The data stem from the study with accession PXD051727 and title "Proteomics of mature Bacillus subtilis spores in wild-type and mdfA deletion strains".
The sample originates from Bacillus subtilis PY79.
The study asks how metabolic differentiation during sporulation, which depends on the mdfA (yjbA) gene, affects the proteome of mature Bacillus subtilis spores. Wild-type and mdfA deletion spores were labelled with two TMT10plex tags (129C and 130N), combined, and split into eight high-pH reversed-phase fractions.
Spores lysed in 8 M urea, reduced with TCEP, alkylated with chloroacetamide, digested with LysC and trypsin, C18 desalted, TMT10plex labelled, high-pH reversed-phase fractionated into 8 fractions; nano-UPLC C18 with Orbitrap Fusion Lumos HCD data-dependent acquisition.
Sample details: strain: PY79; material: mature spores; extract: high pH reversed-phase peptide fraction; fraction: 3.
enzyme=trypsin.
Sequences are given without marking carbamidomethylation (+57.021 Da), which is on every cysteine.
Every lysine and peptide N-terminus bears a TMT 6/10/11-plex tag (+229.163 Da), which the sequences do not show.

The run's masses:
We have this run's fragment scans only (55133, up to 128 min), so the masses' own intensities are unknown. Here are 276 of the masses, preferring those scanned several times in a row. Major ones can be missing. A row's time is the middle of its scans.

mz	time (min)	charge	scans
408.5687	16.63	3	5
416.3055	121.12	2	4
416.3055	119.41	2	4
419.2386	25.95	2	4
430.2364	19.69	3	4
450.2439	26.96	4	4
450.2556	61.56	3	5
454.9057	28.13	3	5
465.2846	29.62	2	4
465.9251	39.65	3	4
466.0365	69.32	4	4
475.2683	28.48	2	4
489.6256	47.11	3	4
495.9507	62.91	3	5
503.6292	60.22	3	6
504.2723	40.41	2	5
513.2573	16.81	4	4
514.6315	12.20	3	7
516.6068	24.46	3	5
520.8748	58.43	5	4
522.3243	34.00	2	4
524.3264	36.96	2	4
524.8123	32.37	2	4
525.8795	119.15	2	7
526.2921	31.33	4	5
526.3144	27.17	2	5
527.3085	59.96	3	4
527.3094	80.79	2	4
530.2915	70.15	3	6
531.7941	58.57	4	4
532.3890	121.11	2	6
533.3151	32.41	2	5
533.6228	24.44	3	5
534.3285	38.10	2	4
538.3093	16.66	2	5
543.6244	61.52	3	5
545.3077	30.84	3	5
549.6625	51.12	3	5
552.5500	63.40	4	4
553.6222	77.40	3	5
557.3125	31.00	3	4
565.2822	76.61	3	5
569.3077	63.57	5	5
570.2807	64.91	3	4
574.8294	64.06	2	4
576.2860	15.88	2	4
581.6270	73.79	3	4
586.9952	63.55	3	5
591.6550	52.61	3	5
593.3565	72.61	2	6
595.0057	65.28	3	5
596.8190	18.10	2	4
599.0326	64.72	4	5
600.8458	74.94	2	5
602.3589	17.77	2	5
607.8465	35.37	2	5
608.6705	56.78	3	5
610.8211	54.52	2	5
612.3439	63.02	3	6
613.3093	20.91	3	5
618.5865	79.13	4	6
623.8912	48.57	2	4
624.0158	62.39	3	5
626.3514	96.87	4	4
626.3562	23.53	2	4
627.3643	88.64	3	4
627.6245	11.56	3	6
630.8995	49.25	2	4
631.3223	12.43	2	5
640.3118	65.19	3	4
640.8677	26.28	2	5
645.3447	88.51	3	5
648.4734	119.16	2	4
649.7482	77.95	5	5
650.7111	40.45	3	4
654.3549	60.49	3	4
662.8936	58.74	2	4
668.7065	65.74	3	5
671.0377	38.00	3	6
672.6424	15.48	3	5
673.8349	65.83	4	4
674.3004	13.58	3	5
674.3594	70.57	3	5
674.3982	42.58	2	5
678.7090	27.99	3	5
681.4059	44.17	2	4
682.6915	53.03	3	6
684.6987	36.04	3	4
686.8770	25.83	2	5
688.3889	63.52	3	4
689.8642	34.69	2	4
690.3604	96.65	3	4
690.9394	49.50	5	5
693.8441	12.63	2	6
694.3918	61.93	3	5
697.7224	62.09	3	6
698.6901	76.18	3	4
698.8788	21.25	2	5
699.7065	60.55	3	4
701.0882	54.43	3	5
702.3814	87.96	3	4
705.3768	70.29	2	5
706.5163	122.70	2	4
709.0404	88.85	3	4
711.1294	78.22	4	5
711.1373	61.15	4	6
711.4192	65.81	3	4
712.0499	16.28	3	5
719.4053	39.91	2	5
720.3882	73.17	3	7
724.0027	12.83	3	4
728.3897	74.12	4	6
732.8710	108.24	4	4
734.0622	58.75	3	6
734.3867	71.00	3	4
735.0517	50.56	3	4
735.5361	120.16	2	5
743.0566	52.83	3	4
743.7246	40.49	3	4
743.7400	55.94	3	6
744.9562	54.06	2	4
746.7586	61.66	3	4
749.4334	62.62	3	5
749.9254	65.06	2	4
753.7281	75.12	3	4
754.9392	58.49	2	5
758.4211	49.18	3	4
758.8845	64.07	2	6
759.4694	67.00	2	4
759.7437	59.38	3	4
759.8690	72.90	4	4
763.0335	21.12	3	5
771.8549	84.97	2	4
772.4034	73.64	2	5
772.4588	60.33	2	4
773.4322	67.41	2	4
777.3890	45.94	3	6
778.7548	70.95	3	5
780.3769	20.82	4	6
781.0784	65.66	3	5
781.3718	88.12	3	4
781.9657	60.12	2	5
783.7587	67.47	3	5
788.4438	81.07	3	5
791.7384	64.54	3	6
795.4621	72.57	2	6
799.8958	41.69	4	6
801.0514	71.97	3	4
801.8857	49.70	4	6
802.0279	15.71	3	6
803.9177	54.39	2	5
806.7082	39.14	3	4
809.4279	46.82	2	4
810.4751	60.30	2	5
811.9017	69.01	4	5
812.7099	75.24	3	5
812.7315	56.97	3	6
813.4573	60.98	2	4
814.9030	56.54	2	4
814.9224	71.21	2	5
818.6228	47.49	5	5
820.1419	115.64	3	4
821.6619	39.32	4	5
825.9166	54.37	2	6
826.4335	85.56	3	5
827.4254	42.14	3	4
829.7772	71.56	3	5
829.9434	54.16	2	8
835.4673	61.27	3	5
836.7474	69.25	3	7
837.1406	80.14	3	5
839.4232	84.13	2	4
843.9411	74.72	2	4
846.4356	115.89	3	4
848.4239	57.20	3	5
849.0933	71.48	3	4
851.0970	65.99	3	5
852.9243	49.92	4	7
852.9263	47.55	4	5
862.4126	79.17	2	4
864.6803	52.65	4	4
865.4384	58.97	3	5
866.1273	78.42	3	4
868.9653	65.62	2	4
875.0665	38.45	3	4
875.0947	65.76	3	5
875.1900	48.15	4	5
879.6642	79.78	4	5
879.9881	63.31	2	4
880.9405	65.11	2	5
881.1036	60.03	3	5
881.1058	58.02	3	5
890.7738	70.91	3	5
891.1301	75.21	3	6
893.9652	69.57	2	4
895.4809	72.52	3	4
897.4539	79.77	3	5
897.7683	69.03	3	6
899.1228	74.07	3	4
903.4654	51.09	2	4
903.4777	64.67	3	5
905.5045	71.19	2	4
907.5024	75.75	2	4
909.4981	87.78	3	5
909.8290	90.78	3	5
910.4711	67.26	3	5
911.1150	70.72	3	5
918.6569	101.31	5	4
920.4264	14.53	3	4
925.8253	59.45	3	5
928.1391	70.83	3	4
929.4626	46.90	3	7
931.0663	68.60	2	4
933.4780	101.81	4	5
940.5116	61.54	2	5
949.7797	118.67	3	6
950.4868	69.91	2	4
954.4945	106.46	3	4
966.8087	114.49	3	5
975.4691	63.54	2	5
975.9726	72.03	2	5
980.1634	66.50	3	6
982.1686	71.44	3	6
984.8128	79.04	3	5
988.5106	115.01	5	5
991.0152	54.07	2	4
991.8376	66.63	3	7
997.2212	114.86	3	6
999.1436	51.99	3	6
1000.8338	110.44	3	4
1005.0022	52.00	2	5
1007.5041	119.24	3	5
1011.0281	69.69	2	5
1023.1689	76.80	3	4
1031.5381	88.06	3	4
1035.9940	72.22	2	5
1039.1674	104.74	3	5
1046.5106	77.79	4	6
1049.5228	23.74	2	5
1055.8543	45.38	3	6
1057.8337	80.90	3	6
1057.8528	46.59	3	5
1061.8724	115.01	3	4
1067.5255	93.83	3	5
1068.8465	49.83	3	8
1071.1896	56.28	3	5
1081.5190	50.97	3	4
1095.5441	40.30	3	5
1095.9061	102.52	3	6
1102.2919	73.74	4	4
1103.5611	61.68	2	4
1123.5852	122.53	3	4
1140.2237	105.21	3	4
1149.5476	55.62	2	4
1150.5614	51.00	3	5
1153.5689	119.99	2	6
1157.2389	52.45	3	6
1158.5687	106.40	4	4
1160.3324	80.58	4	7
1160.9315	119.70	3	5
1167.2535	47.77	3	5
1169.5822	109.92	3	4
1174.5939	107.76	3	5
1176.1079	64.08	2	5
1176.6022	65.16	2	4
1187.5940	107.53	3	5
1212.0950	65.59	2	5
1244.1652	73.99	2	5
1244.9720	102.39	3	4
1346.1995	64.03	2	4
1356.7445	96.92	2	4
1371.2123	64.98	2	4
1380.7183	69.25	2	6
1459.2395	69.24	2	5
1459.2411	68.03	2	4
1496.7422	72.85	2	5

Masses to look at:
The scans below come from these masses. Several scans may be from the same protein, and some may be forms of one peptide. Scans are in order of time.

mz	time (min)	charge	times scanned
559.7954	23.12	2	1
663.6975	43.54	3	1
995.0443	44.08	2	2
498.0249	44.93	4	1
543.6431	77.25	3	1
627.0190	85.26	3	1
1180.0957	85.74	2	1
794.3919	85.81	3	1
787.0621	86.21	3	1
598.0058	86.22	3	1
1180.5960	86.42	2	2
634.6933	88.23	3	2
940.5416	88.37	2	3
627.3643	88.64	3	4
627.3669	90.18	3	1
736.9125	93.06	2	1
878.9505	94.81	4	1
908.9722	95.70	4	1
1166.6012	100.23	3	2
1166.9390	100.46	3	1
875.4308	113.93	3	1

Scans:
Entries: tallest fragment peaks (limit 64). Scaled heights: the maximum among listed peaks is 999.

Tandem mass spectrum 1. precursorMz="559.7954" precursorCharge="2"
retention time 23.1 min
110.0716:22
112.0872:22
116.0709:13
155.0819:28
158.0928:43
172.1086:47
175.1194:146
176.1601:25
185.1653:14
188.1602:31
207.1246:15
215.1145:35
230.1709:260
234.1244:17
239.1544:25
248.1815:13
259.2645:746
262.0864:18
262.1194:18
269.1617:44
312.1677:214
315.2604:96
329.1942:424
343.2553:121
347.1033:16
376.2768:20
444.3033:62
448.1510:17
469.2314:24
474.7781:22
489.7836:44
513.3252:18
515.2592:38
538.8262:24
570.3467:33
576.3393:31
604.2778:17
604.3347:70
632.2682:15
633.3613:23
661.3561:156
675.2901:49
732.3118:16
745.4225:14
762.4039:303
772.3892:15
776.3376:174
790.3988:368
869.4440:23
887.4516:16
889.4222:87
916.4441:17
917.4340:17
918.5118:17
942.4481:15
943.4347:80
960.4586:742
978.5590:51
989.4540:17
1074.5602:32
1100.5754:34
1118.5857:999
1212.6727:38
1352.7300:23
ID: LTCGEPGR [high]
Ions assigned:
112.0872 imm(R-NH3)
158.0928 y1-NH3
175.1194 y1
215.1145 y2-NH3
230.1709 tag ion
312.1677 y3-NH3
315.2604 a1
329.1942 y3
343.2553 b1
347.1033 internal CGE
444.3033 b2
448.1510 internal TCGE
515.2592 y5
576.3393 a3
604.3347 b3
633.3613 a4
661.3561 b4
675.2901 y6
762.4039 a5
772.3892 b5-H2O
776.3376 y7
790.3988 b5
869.4440 b6-H2O
887.4516 b6
1118.5857 precursor

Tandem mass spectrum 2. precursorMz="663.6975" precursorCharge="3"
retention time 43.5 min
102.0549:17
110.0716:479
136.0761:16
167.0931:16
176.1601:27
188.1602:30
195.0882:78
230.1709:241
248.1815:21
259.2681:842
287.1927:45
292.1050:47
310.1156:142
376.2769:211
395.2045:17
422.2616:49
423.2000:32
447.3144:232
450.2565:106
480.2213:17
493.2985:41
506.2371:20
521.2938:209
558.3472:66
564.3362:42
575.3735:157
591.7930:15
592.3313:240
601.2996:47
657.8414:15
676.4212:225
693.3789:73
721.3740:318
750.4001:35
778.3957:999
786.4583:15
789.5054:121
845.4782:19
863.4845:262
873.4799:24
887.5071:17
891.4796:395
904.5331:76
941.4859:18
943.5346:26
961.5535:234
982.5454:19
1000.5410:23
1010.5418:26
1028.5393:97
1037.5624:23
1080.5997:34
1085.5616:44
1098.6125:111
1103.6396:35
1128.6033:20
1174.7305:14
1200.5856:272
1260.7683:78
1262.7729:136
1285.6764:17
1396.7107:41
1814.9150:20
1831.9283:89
ID: GYAAEGIHGDLTQAK [high]
Ions assigned:
102.0549 imm(E)
110.0716 imm(H)
136.0761 imm(Y)
167.0931 internal HG-CO
195.0882 internal HG
230.1709 tag ion
287.1927 b1
310.1156 internal HGD
376.2769 y1
422.2616 a2
423.2000 internal IHGD
447.3144 y2
450.2565 b2
493.2985 a3
521.2938 b3
558.3472 y3-NH3
564.3362 a4
575.3735 y3
591.7930 b10-H2O++
592.3313 b4
676.4212 y4
693.3789 a5
721.3740 b5
750.4001 a6
778.3957 b6
789.5054 y5
863.4845 a7
887.5071 y6-NH3
891.4796 b7
904.5331 y6
961.5535 y7
1000.5410 a8
1028.5393 b8
1080.5997 y8-H2O
1085.5616 b9
1098.6125 y8
1200.5856 b10
1396.7107 b12-H2O

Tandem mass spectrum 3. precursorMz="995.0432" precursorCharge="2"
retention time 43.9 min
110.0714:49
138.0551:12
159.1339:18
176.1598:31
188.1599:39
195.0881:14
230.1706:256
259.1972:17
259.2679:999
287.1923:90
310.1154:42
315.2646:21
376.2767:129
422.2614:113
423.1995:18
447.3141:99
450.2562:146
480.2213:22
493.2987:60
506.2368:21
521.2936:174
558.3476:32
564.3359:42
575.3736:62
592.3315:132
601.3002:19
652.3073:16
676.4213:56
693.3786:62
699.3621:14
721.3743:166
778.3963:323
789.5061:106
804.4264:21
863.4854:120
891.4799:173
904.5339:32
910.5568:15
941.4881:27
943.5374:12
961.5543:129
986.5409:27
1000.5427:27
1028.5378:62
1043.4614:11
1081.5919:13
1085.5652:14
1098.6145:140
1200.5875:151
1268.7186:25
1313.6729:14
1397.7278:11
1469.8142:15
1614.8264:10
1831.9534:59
Same neutral mass as scan 2, in a different charge state and at about the same time. Shared peaks include scan 2's y1, y2, y3, y4, y5, y6, y7 and y8.
ID: GYAAEGIHGDLTQAK [high]
Ions assigned:
110.0714 imm(H)
195.0881 internal HG
230.1706 tag ion
259.1972 a1
287.1923 b1
310.1154 internal HGD
376.2767 y1
422.2614 a2
423.1995 internal IHGD
447.3141 y2
450.2562 b2
493.2987 a3
521.2936 b3
558.3476 y3-NH3
564.3359 a4
575.3736 y3
592.3315 b4
676.4213 y4
693.3786 a5
721.3743 b5
778.3963 b6
789.5061 y5
863.4854 a7
891.4799 b7
904.5339 y6
943.5374 y7-H2O
961.5543 y7
986.5409 precursor-NH3++
1000.5427 a8
1028.5378 b8
1081.5919 y8-NH3
1085.5652 b9
1098.6145 y8
1200.5875 b10
1268.7186 y10
1313.6729 b11

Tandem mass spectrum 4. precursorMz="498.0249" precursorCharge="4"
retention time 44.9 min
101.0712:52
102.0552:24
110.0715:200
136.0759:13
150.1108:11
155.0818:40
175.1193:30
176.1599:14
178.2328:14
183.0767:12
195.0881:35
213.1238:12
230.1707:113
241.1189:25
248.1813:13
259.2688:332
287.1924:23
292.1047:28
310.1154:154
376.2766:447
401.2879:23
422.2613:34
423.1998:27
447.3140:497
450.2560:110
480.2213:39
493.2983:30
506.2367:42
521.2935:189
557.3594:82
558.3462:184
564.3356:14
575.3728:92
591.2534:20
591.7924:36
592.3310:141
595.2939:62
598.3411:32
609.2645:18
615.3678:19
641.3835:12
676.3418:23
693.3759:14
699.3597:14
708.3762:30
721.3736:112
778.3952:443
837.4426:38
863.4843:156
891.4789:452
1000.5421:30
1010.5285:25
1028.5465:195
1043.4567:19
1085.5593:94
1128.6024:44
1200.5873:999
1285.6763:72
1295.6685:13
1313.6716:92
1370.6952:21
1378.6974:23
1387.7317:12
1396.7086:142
The same neutral mass as scan 2, in a different charge state. Shared peaks include that scan's b6, b7, b8, b9, b10, y1, y2 and y3.
ID: GYAAEGIHGDLTQAK [high]
Ions assigned:
101.0712 imm(Q)
102.0552 imm(E)
110.0715 imm(H)
136.0759 imm(Y)
195.0881 internal HG
230.1707 tag ion
287.1924 b1
310.1154 internal HGD
376.2766 y1
422.2613 a2
423.1998 internal IHGD
447.3140 y2
450.2560 b2
493.2983 a3
521.2935 b3
557.3594 y3-H2O
558.3462 y3-NH3
564.3356 a4
575.3728 y3
591.7924 b10-H2O++
592.3310 b4
693.3759 a5
721.3736 b5
778.3952 b6
863.4843 a7
891.4789 b7
1000.5421 a8
1010.5285 b8-H2O
1028.5465 b8
1085.5593 b9
1200.5873 b10
1285.6763 a11
1295.6685 b11-H2O
1313.6716 b11
1396.7086 b12-H2O

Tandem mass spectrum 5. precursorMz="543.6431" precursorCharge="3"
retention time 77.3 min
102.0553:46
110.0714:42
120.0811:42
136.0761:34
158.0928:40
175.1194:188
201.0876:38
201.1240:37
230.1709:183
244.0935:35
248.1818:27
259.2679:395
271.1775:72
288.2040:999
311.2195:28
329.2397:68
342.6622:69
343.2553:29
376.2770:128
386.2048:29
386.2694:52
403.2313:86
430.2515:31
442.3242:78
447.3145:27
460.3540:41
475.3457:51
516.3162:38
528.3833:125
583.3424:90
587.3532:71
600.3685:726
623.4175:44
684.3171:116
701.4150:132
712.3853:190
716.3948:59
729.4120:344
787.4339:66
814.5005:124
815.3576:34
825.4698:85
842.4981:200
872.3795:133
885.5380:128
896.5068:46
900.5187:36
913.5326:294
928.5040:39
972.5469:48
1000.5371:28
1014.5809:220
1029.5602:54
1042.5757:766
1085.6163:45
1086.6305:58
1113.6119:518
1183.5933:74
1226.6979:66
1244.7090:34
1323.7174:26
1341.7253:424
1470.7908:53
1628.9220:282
ID: RVDELAEALN[+0.9840]LR [high]
Ions assigned:
102.0553 imm(E)
158.0928 y1-NH3
175.1194 y1
201.0876 internal AE
230.1709 tag ion
271.1775 y2-NH3
288.2040 y2
386.2048 y3-NH3
386.2694 b1
403.2313 y3
516.3162 y4
583.3424 b3-NH3
587.3532 y5
600.3685 b3
701.4150 a4
712.3853 b4-NH3
716.3948 y6
729.4120 b4
787.4339 y7
814.5005 a5
825.4698 b5-NH3
842.4981 b5
885.5380 a6
896.5068 b6-NH3
900.5187 y8
913.5326 b6
1014.5809 a7
1029.5602 y9
1042.5757 b7
1085.6163 a8
1113.6119 b8
1226.6979 b9
1323.7174 b10-H2O
1341.7253 b10
1628.9220 precursor

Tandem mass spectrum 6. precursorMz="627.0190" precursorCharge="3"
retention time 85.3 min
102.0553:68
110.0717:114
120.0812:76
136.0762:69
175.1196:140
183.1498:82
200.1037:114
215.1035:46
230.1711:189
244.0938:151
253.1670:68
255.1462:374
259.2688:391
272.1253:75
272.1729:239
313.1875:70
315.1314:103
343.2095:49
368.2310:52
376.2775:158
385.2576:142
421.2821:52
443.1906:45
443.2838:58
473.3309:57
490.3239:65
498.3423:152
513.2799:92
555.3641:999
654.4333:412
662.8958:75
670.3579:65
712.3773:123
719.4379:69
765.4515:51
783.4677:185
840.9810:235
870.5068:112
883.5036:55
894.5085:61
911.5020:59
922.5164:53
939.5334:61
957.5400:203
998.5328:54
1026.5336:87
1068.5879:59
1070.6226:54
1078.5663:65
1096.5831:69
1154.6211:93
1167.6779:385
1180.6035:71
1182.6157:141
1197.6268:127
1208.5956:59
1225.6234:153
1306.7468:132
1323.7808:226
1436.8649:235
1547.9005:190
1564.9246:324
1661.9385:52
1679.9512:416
ID: unidentified

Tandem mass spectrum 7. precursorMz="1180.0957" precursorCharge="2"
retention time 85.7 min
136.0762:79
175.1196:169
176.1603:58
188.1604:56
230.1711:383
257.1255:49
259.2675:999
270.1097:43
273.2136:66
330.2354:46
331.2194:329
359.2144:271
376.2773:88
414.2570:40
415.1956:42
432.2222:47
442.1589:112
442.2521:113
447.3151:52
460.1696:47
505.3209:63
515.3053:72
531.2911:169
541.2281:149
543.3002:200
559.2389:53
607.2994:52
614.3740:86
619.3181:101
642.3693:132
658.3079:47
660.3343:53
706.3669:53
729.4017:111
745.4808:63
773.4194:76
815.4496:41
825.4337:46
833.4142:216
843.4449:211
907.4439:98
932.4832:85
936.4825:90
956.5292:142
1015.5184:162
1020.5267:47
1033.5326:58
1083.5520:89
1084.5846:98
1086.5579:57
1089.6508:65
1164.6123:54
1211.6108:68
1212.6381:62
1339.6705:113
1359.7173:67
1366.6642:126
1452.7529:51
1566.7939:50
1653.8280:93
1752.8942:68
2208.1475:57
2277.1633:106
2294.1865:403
ID: EM[+15.9949]TVSNIQQFYLEVQER [high]
Ions assigned:
136.0762 imm(Y)
175.1196 y1
230.1711 tag ion
331.2194 a1
359.2144 b1
415.1956 y3-NH3
432.2222 y3
442.2521 b2-CH4SO
531.2911 y4
543.3002 b3-CH4SO
607.2994 b3
642.3693 b4-CH4SO
660.3343 y5
706.3669 b4
729.4017 b5-CH4SO
773.4194 y6
843.4449 b6-CH4SO
907.4439 b6
936.4825 y7
956.5292 b7-CH4SO
1020.5267 b7
1083.5520 y8
1084.5846 b8-CH4SO
1211.6108 y9
1339.6705 y10
1359.7173 b10-CH4SO
1452.7529 y11
1566.7939 y12
1653.8280 y13
1752.8942 y14

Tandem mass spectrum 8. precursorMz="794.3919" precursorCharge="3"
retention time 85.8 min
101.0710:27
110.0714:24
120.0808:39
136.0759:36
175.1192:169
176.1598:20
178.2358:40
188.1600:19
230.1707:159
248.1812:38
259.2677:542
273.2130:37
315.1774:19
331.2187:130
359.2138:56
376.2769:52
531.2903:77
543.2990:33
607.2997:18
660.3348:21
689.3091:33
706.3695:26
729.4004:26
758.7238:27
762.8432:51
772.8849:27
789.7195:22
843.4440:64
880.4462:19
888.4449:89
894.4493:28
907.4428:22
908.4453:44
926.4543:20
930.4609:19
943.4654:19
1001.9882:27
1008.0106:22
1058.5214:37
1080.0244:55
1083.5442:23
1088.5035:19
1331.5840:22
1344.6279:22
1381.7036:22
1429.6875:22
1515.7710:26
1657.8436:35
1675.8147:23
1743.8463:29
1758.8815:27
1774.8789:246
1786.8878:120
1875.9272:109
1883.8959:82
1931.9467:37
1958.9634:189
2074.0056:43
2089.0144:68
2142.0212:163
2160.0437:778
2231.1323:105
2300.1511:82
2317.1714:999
ID: unidentified

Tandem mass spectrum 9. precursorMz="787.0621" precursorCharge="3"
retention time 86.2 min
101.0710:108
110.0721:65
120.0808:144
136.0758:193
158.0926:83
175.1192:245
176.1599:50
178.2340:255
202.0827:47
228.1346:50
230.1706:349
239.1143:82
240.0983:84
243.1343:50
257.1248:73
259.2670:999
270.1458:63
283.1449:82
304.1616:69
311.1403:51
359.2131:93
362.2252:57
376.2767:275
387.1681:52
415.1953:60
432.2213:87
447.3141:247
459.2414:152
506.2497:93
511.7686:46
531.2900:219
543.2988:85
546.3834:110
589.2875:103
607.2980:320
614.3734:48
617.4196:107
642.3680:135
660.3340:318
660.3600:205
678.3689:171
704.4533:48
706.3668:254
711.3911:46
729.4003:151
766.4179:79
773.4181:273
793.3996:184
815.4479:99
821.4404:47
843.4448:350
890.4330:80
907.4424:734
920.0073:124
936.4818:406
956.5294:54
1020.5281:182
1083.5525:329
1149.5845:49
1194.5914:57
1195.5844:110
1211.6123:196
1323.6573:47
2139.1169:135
The same neutral mass as scan 7, in a different charge state and at about the same time. Recurring here: scan 7's y1, y3, y4, y5, y6, y7, y8 and y9.
ID: EM[+15.9949]TVSNIQQFYLEVQER [high]
Ions assigned:
101.0710 imm(Q)
120.0808 imm(F)
136.0758 imm(Y)
158.0926 y1-NH3
175.1192 y1
202.0827 internal SN
228.1346 internal NI
230.1706 tag ion
243.1343 internal LE
257.1248 internal QQ
283.1449 internal FY-CO
304.1616 y2
311.1403 internal FY
359.2131 b1
415.1953 y3-NH3
432.2213 y3
506.2497 b2
531.2900 y4
543.2988 b3-CH4SO
589.2875 b3-H2O
607.2980 b3
642.3680 b4-CH4SO
660.3340 y5
678.3689 a4
706.3668 b4
729.4003 b5-CH4SO
773.4181 y6
793.3996 b5
843.4448 b6-CH4SO
907.4424 b6
936.4818 y7
956.5294 b7-CH4SO
1020.5281 b7
1083.5525 y8
1194.5914 y9-NH3
1211.6123 y9

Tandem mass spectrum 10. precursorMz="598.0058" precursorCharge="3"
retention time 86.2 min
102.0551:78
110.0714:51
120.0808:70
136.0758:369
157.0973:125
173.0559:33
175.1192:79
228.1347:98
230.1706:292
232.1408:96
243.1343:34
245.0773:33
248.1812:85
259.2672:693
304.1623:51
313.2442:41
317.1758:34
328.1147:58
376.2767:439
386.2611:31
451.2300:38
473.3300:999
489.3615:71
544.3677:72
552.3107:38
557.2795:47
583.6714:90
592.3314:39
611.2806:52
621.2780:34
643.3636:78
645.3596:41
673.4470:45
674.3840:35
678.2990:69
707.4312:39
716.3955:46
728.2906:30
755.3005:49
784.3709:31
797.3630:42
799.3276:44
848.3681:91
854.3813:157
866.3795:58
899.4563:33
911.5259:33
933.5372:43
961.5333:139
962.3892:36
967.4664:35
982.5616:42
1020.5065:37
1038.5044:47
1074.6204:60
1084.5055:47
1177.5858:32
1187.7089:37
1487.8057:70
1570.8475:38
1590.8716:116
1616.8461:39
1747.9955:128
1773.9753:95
ID: unknown

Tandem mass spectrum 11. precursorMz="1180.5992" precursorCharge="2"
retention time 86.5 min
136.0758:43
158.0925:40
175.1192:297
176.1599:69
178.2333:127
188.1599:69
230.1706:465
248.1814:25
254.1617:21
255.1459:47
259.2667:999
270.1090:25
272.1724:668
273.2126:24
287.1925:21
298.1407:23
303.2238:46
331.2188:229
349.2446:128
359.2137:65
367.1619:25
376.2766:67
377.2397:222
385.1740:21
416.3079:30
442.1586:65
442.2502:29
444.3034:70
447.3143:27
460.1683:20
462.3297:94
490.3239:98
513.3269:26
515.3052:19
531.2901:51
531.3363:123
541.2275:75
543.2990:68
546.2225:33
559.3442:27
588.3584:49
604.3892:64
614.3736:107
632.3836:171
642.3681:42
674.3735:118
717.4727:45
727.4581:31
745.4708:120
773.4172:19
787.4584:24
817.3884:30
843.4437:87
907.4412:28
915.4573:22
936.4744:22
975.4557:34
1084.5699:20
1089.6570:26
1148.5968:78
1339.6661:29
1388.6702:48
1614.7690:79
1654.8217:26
ID: EM[+15.9949]TVSNIQQFYLEVQER isolated at M+1 [fairly high]
Ions assigned:
136.0758 imm(Y)
158.0925 y1-NH3
175.1192 y1
230.1706 tag ion
331.2188 a1
359.2137 b1
442.2502 b2-CH4SO
531.2901 y4
543.2990 b3-CH4SO
642.3681 b4-CH4SO
773.4172 y6
843.4437 b6-CH4SO
907.4412 b6
936.4744 y7
1339.6661 y10

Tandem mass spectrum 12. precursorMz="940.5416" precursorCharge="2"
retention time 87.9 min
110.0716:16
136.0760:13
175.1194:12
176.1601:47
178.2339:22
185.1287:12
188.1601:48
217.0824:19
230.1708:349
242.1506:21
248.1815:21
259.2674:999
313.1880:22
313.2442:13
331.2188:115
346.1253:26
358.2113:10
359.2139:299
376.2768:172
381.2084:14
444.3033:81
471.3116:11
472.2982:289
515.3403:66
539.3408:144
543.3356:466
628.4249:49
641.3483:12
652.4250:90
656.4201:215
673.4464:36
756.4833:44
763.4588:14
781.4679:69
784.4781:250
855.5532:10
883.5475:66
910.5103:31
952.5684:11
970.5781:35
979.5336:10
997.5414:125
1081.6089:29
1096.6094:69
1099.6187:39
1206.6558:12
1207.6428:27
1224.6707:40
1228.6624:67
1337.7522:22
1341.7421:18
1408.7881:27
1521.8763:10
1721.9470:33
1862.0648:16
ID: ELAIQVSEELYK [high]
Ions assigned:
136.0760 imm(Y)
185.1287 internal LA
217.0824 internal SE
230.1708 tag ion
242.1506 internal IQ
313.1880 internal AIQ
331.2188 a1
346.1253 internal SEE
359.2139 b1
376.2768 y1
444.3033 a2
472.2982 b2
515.3403 a3
539.3408 y2
543.3356 b3
628.4249 a4
652.4250 y3
656.4201 b4
756.4833 a5
763.4588 y4-H2O
781.4679 y4
784.4781 b5
855.5532 a6
883.5475 b6
910.5103 y5
952.5684 b7-H2O
970.5781 b7
979.5336 y6-H2O
997.5414 y6
1081.6089 b8-H2O
1096.6094 y7
1099.6187 b8
1206.6558 y8-H2O
1207.6428 y8-NH3
1224.6707 y8
1228.6624 b9
1337.7522 y9
1341.7421 b10
1408.7881 y10
1521.8763 y11

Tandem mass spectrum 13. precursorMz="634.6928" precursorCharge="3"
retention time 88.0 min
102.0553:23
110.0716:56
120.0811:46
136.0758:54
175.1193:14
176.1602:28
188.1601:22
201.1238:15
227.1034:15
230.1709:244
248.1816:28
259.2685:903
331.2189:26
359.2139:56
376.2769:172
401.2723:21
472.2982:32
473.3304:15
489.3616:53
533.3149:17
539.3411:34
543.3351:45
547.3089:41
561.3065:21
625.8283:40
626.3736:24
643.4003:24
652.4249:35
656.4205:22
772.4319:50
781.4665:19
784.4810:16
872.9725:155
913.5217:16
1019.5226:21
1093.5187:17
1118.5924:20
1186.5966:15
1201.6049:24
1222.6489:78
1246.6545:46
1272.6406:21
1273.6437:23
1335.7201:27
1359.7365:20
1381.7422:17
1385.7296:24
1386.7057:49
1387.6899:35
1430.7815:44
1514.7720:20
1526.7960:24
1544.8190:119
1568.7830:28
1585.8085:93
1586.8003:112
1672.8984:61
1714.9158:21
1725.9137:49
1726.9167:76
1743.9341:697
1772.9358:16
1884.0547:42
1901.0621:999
ID: ELAIQVSEELYK + a sodium ion in place of a proton (+21.982 Da) (site open) [low]
Ions assigned:
102.0553 imm(E)
136.0758 imm(Y)
230.1709 tag ion
331.2189 a1
359.2139 b1
376.2769 y1
472.2982 b2
539.3411 y2
543.3351 b3
652.4249 y3
656.4205 b4
772.4319 y11++
781.4665 y4
784.4810 b5
1019.5226 y6
1118.5924 y7
1246.6545 y8
1359.7365 y9
1430.7815 y10
1526.7960 b11

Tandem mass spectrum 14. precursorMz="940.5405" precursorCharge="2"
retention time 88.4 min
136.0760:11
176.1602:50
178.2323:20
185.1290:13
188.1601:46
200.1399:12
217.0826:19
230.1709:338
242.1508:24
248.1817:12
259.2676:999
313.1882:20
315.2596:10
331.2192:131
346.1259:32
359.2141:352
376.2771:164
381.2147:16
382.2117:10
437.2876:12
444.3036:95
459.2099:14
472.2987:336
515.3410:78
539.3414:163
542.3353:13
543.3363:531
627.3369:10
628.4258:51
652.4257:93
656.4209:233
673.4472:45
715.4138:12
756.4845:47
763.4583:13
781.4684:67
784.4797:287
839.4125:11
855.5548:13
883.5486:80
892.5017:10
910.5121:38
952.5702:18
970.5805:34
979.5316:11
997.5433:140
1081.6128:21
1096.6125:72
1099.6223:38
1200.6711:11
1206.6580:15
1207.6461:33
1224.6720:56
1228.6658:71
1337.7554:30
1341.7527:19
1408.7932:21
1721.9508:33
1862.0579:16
Same precursor as scan 12. The peaks in common include scan 12's y3, y4, y5, y6, y7, y8, y9 and y10.
ID: ELAIQVSEELYK [high]
Ions assigned:
136.0760 imm(Y)
185.1290 internal LA
217.0826 internal SE
230.1709 tag ion
242.1508 internal IQ
313.1882 internal AIQ
331.2192 a1
346.1259 internal SEE
359.2141 b1
376.2771 y1
444.3036 a2
459.2099 internal SEEL
472.2987 b2
515.3410 a3
539.3414 y2
543.3363 b3
628.4258 a4
652.4257 y3
656.4209 b4
756.4845 a5
763.4583 y4-H2O
781.4684 y4
784.4797 b5
855.5548 a6
883.5486 b6
892.5017 y5-H2O
910.5121 y5
952.5702 b7-H2O
970.5805 b7
979.5316 y6-H2O
997.5433 y6
1081.6128 b8-H2O
1096.6125 y7
1099.6223 b8
1200.6711 a9
1206.6580 y8-H2O
1207.6461 y8-NH3
1224.6720 y8
1228.6658 b9
1337.7554 y9
1341.7527 b10
1408.7932 y10

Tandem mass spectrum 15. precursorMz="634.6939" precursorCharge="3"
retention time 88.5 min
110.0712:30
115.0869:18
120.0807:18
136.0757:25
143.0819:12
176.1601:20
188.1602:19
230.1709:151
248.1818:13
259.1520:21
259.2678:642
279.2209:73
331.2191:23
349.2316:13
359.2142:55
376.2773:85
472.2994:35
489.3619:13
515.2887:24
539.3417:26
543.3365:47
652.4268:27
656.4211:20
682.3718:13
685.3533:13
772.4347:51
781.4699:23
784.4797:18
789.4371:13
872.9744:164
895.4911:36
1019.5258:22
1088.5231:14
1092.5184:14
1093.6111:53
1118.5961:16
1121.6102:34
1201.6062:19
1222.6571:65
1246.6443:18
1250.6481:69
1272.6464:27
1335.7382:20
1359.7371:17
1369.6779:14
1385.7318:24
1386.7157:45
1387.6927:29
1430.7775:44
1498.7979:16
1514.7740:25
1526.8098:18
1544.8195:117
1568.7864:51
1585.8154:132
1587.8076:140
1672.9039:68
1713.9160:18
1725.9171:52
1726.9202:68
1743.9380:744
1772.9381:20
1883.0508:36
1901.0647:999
ID: none found

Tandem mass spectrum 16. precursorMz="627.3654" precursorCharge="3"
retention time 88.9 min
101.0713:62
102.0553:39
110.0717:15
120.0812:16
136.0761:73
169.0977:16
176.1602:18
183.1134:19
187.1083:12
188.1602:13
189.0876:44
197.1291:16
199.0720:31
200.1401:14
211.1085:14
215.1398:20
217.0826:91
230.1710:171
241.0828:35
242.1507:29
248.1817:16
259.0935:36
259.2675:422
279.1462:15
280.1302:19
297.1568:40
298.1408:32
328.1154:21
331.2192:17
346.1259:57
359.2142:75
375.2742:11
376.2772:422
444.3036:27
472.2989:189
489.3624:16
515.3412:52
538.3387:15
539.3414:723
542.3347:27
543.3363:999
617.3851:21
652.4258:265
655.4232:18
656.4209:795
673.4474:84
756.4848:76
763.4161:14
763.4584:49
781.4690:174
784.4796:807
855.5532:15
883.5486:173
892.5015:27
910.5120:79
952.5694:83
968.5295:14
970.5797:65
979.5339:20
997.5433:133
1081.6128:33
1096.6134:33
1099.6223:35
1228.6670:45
The same neutral mass as scan 12, at another charge. The peaks in common include that scan's b9, y1, y2, y3, y4, y5, y6 and y7.
ID: ELAIQVSEELYK [high]
Ions assigned:
101.0713 imm(Q)
102.0553 imm(E)
136.0761 imm(Y)
169.0977 internal VS-H2O
187.1083 internal VS
189.0876 internal SE-CO
199.0720 internal SE-H2O
217.0826 internal SE
230.1710 tag ion
241.0828 internal EE-H2O
242.1507 internal IQ
259.0935 internal EE
328.1154 internal SEE-H2O
331.2192 a1
346.1259 internal SEE
359.2142 b1
376.2772 y1
444.3036 a2
472.2989 b2
515.3412 a3
539.3414 y2
543.3363 b3
652.4258 y3
656.4209 b4
756.4848 a5
763.4584 y4-H2O
781.4690 y4
784.4796 b5
855.5532 a6
883.5486 b6
892.5015 y5-H2O
910.5120 y5
952.5694 b7-H2O
970.5797 b7
979.5339 y6-H2O
997.5433 y6
1081.6128 b8-H2O
1096.6134 y7
1099.6223 b8
1228.6670 b9

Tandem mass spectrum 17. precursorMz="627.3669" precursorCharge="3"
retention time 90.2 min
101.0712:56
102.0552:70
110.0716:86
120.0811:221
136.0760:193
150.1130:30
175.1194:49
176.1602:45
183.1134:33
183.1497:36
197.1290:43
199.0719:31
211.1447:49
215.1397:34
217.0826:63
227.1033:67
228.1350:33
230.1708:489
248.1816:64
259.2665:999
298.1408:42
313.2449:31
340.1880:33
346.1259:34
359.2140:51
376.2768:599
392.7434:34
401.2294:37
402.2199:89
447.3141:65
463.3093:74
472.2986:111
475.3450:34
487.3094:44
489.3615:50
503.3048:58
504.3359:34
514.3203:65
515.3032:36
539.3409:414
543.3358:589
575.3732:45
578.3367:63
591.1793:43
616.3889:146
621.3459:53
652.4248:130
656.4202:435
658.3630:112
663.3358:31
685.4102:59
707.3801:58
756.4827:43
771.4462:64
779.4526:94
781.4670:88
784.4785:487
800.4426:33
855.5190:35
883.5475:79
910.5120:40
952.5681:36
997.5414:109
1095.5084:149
Same precursor as scan 16. Recurring here: that scan's b5, b6, y1, y2, y3, y4, y5 and y6.
ID: ELAIQVSEELYK [high]
Ions assigned:
101.0712 imm(Q)
102.0552 imm(E)
136.0760 imm(Y)
199.0719 internal SE-H2O
217.0826 internal SE
228.1350 internal QV
230.1708 tag ion
346.1259 internal SEE
359.2140 b1
376.2768 y1
472.2986 b2
539.3409 y2
543.3358 b3
652.4248 y3
656.4202 b4
756.4827 a5
781.4670 y4
784.4785 b5
883.5475 b6
910.5120 y5
952.5681 b7-H2O
997.5414 y6

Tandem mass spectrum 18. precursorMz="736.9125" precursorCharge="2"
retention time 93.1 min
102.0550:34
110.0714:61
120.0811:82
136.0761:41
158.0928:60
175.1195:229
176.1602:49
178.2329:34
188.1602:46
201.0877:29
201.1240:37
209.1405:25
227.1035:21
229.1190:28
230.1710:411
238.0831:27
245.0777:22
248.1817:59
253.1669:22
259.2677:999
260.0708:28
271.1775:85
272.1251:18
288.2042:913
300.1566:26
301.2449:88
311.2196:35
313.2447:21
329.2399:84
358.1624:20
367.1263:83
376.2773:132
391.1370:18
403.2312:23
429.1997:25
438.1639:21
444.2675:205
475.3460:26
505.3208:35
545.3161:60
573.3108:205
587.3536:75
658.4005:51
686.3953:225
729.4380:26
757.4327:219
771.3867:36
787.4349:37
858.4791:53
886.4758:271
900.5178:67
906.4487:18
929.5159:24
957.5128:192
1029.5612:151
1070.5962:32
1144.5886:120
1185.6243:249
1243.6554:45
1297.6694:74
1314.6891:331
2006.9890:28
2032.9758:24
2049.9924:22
Compared with scan 5, the neutral mass is about 156.10 Da lighter. Shared peaks include that scan's y1, y2, y3, y5, y7, y8 and y9. Moved by the same mass: scan 5's b3 to 444.2675 (b2 here), b4 to 573.3108 (b3 here), b5 to 686.3953 (b4 here), b6 to 757.4327 (b5 here), b7 to 886.4758 (b6 here).
ID: VDELAEALN[+0.9840]LR [high]
Ions assigned:
102.0550 imm(E)
158.0928 y1-NH3
175.1195 y1
201.0877 internal AE
201.1240 internal LN[+0.9840]-CO
229.1190 internal LN[+0.9840]
230.1710 tag ion
245.0777 internal DE
271.1775 y2-NH3
272.1251 internal AEA
288.2042 y2
300.1566 internal ALN[+0.9840]
301.2449 a1
329.2399 b1
358.1624 internal DEL
403.2312 y3
429.1997 internal DELA
444.2675 b2
545.3161 a3
573.3108 b3
587.3536 y5
658.4005 a4
686.3953 b4
729.4380 a5
757.4327 b5
787.4349 y7
858.4791 a6
886.4758 b6
900.5178 y8
929.5159 a7
957.5128 b7
1029.5612 y9
1070.5962 b8
1144.5886 y10
1185.6243 b9

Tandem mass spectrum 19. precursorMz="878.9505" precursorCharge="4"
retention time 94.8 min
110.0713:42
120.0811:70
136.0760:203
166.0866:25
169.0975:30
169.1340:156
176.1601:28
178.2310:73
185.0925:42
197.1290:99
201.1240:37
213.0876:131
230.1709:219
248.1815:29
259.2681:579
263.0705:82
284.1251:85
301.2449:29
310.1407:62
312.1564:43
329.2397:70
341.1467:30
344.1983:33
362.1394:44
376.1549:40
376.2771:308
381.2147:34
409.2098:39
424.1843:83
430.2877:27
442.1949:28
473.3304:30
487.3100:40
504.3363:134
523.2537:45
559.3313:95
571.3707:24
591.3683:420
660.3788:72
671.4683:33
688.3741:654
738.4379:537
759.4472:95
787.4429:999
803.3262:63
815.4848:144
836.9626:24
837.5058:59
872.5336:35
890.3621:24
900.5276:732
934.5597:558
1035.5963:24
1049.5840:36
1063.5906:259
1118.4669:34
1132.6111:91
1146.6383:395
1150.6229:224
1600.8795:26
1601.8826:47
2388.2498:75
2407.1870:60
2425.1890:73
ID: VTEEVIYSPADGTVM[+15.9949]DLSDVPDPVFSQK [high]
Ions assigned:
120.0811 imm(F)
136.0760 imm(Y)
169.0975 internal PA
169.1340 internal VP-CO
185.0925 internal SP
197.1290 internal VP
201.1240 internal TV
213.0876 internal PD
230.1709 tag ion
263.0705 internal M[+15.9949]D
284.1251 internal PAD
301.2449 a1
310.1407 internal PDP
312.1564 internal DVP
329.2397 b1
341.1467 internal PADG
344.1983 internal PVF
362.1394 internal VM[+15.9949]D
376.1549 internal M[+15.9949]DL
376.2771 y1
409.2098 internal VPDP
430.2877 b2
442.1949 internal PADGT
487.3100 y2-NH3
504.3363 y2
559.3313 b3
591.3683 y3
660.3788 a4
688.3741 b4
738.4379 y4
759.4472 a5
787.4429 b5
837.5058 y5
872.5336 a6
900.5276 b6
934.5597 y6
1035.5963 a7
1049.5840 y7
1063.5906 b7
1132.6111 b8-H2O
1146.6383 y8
1150.6229 b8

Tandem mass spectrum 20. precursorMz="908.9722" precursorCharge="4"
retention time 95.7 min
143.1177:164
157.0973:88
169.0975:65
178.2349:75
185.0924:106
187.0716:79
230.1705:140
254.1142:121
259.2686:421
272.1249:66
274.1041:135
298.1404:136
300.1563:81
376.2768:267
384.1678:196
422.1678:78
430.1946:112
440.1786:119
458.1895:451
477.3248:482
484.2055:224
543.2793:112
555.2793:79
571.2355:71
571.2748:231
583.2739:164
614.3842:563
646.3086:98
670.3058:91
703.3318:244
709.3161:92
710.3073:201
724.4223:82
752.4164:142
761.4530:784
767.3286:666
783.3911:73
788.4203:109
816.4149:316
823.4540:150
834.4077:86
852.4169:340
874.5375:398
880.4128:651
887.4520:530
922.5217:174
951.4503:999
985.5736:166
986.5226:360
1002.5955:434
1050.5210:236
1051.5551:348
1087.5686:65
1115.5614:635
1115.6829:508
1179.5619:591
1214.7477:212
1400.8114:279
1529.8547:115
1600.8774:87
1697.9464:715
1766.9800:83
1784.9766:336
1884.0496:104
ID: M[+15.9949]M[+15.9949]GEGIAVEPSSGEIVSPAEGEVIQIFHTK [high]
Ions assigned:
157.0973 internal PS-CO
169.0975 internal PA
185.0924 internal PS
187.0716 internal GE
230.1705 tag ion
254.1142 internal PSS-H2O
272.1249 internal PSS
274.1041 internal SGE
298.1404 internal PAE
300.1563 internal EGI
376.2768 y1
458.1895 internal PSSGE
477.3248 y2
484.2055 internal PAEGE
571.2748 internal PSSGEI
583.2739 internal PAEGEV
614.3842 y3
646.3086 b4-CH4SO
703.3318 b5-CH4SO
710.3073 b4
761.4530 y4
767.3286 b5
816.4149 b6-CH4SO
852.4169 a6
874.5375 y5
880.4128 b6
887.4520 b7-CH4SO
951.4503 b7
985.5736 y6-NH3
986.5226 b8-CH4SO
1002.5955 y6
1050.5210 b8
1115.5614 b9-CH4SO
1115.6829 y7
1179.5619 b9
1214.7477 y8
1400.8114 y10
1529.8547 y11
1697.9464 y13
1766.9800 y14-H2O
1784.9766 y14
1884.0496 y15

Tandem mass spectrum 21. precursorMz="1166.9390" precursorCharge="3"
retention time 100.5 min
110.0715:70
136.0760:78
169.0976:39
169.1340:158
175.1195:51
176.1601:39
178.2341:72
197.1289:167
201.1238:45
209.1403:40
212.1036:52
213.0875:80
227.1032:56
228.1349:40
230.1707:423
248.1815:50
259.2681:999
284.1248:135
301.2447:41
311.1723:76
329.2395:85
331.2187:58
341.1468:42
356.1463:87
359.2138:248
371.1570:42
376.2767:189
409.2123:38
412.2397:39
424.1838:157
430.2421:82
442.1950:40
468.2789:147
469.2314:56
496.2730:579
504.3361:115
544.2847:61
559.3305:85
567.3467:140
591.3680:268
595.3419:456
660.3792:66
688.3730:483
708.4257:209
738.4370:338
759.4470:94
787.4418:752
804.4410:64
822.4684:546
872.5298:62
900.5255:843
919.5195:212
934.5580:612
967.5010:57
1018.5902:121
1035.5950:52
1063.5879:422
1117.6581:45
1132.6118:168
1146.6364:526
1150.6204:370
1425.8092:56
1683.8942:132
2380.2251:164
ID: VTEEVIYSPADGTVMDLSDVPDPVFSQK isolated at M+2 [fairly high]
Ions assigned:
136.0760 imm(Y)
169.0976 internal PA
169.1340 internal VP-CO
197.1289 internal VP
201.1238 internal TV
213.0875 internal PD
230.1707 tag ion
284.1248 internal PAD
301.2447 a1
329.2395 b1
341.1468 internal PADG
371.1570 internal SPAD
376.2767 y1
409.2123 internal VPDP
442.1950 internal PADGT
504.3361 y2
559.3305 b3
591.3680 y3
660.3792 a4
688.3730 b4
738.4370 y4
759.4470 a5
787.4418 b5
872.5298 a6
900.5255 b6
934.5580 y6
1035.5950 a7
1063.5879 b7
1132.6118 b8-H2O
1146.6364 y8
1150.6204 b8

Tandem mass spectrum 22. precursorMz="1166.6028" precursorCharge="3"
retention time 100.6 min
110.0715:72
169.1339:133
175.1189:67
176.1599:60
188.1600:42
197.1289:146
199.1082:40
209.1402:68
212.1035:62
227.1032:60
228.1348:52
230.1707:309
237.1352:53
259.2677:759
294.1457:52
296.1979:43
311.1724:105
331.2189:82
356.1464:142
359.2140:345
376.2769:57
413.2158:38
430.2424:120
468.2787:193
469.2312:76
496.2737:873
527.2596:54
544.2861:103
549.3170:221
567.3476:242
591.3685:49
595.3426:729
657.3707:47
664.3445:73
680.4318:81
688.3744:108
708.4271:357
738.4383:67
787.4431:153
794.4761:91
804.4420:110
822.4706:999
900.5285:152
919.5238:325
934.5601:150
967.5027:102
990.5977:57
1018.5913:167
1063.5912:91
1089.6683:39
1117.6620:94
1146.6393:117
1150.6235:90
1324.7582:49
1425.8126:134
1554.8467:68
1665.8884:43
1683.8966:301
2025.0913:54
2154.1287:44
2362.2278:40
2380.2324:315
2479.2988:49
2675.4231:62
ID: VTEEVIYSPADGTVMDLSDVPDPVFSQK isolated at M+1 [fairly high]
Ions assigned:
230.1707 tag ion
376.2769 y1
591.3685 y3
688.3744 b4
738.4383 y4
787.4431 b5
900.5285 b6
934.5601 y6
1063.5912 b7
1146.6393 y8
1150.6235 b8

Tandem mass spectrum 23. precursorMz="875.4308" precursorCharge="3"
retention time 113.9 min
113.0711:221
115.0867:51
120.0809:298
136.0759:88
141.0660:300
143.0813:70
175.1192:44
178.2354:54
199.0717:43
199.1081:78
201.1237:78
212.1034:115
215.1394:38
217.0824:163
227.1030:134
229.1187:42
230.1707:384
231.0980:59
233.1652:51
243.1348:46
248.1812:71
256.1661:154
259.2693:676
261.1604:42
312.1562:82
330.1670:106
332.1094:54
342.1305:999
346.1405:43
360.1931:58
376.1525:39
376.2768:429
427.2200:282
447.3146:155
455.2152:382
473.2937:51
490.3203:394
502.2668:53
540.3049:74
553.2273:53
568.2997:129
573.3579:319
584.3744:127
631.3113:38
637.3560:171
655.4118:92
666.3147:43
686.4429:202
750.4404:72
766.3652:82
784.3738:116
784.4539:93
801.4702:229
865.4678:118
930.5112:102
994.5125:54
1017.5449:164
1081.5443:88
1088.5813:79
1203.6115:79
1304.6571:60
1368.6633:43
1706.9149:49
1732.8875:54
ID: not identified

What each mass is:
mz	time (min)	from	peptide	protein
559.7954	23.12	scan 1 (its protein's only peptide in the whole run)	LTCGEPGR	pncA (rests on one peptide)
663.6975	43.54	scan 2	GYAAEGIHGDLTQAK	cshA
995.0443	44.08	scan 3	GYAAEGIHGDLTQAK	cshA
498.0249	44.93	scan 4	GYAAEGIHGDLTQAK	cshA
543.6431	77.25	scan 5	RVDELAEALN[+0.9840]LR	cshA
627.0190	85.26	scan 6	unknown	-
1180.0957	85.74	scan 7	EM[+15.9949]TVSNIQQFYLEVQER	cshA
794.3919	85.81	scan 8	unknown	-
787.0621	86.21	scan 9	EM[+15.9949]TVSNIQQFYLEVQER	cshA
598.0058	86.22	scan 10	unknown	-
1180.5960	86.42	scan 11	EM[+15.9949]TVSNIQQFYLEVQER isolated at M+1	cshA
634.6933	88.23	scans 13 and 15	ELAIQVSEELYK with a sodium ion in place of a proton (+21.982 Da); the site is not settled (only a guess)	cshA, if the peptide is right
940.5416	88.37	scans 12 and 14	ELAIQVSEELYK	cshA
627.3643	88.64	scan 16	ELAIQVSEELYK	cshA
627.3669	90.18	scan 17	ELAIQVSEELYK	cshA
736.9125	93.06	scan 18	VDELAEALN[+0.9840]LR	cshA
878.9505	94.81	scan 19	VTEEVIYSPADGTVM[+15.9949]DLSDVPDPVFSQK	ptsA
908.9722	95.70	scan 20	M[+15.9949]M[+15.9949]GEGIAVEPSSGEIVSPAEGEVIQIFHTK	ptsA
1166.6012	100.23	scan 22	VTEEVIYSPADGTVMDLSDVPDPVFSQK isolated at M+1	ptsA
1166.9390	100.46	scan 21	VTEEVIYSPADGTVMDLSDVPDPVFSQK isolated at M+2	ptsA
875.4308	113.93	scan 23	unknown	-

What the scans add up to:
- Scans 2, 3, 4, 5, 7, 9, 11, 12, 14, 16, 17 and 18: 5 peptides of DEAD-box ATP-dependent RNA helicase CshA (cshA, P96614). These scans cover residues 82-93, 210-226 and 253-279 of its 494 residues. Scan 13 may belong here too.
- Scans 19, 20, 21 and 22: 2 peptides of Phosphotransferase enzyme IIA component PtsA (ptsA, P50829). These scans cover residues 15-72 of its 168 residues.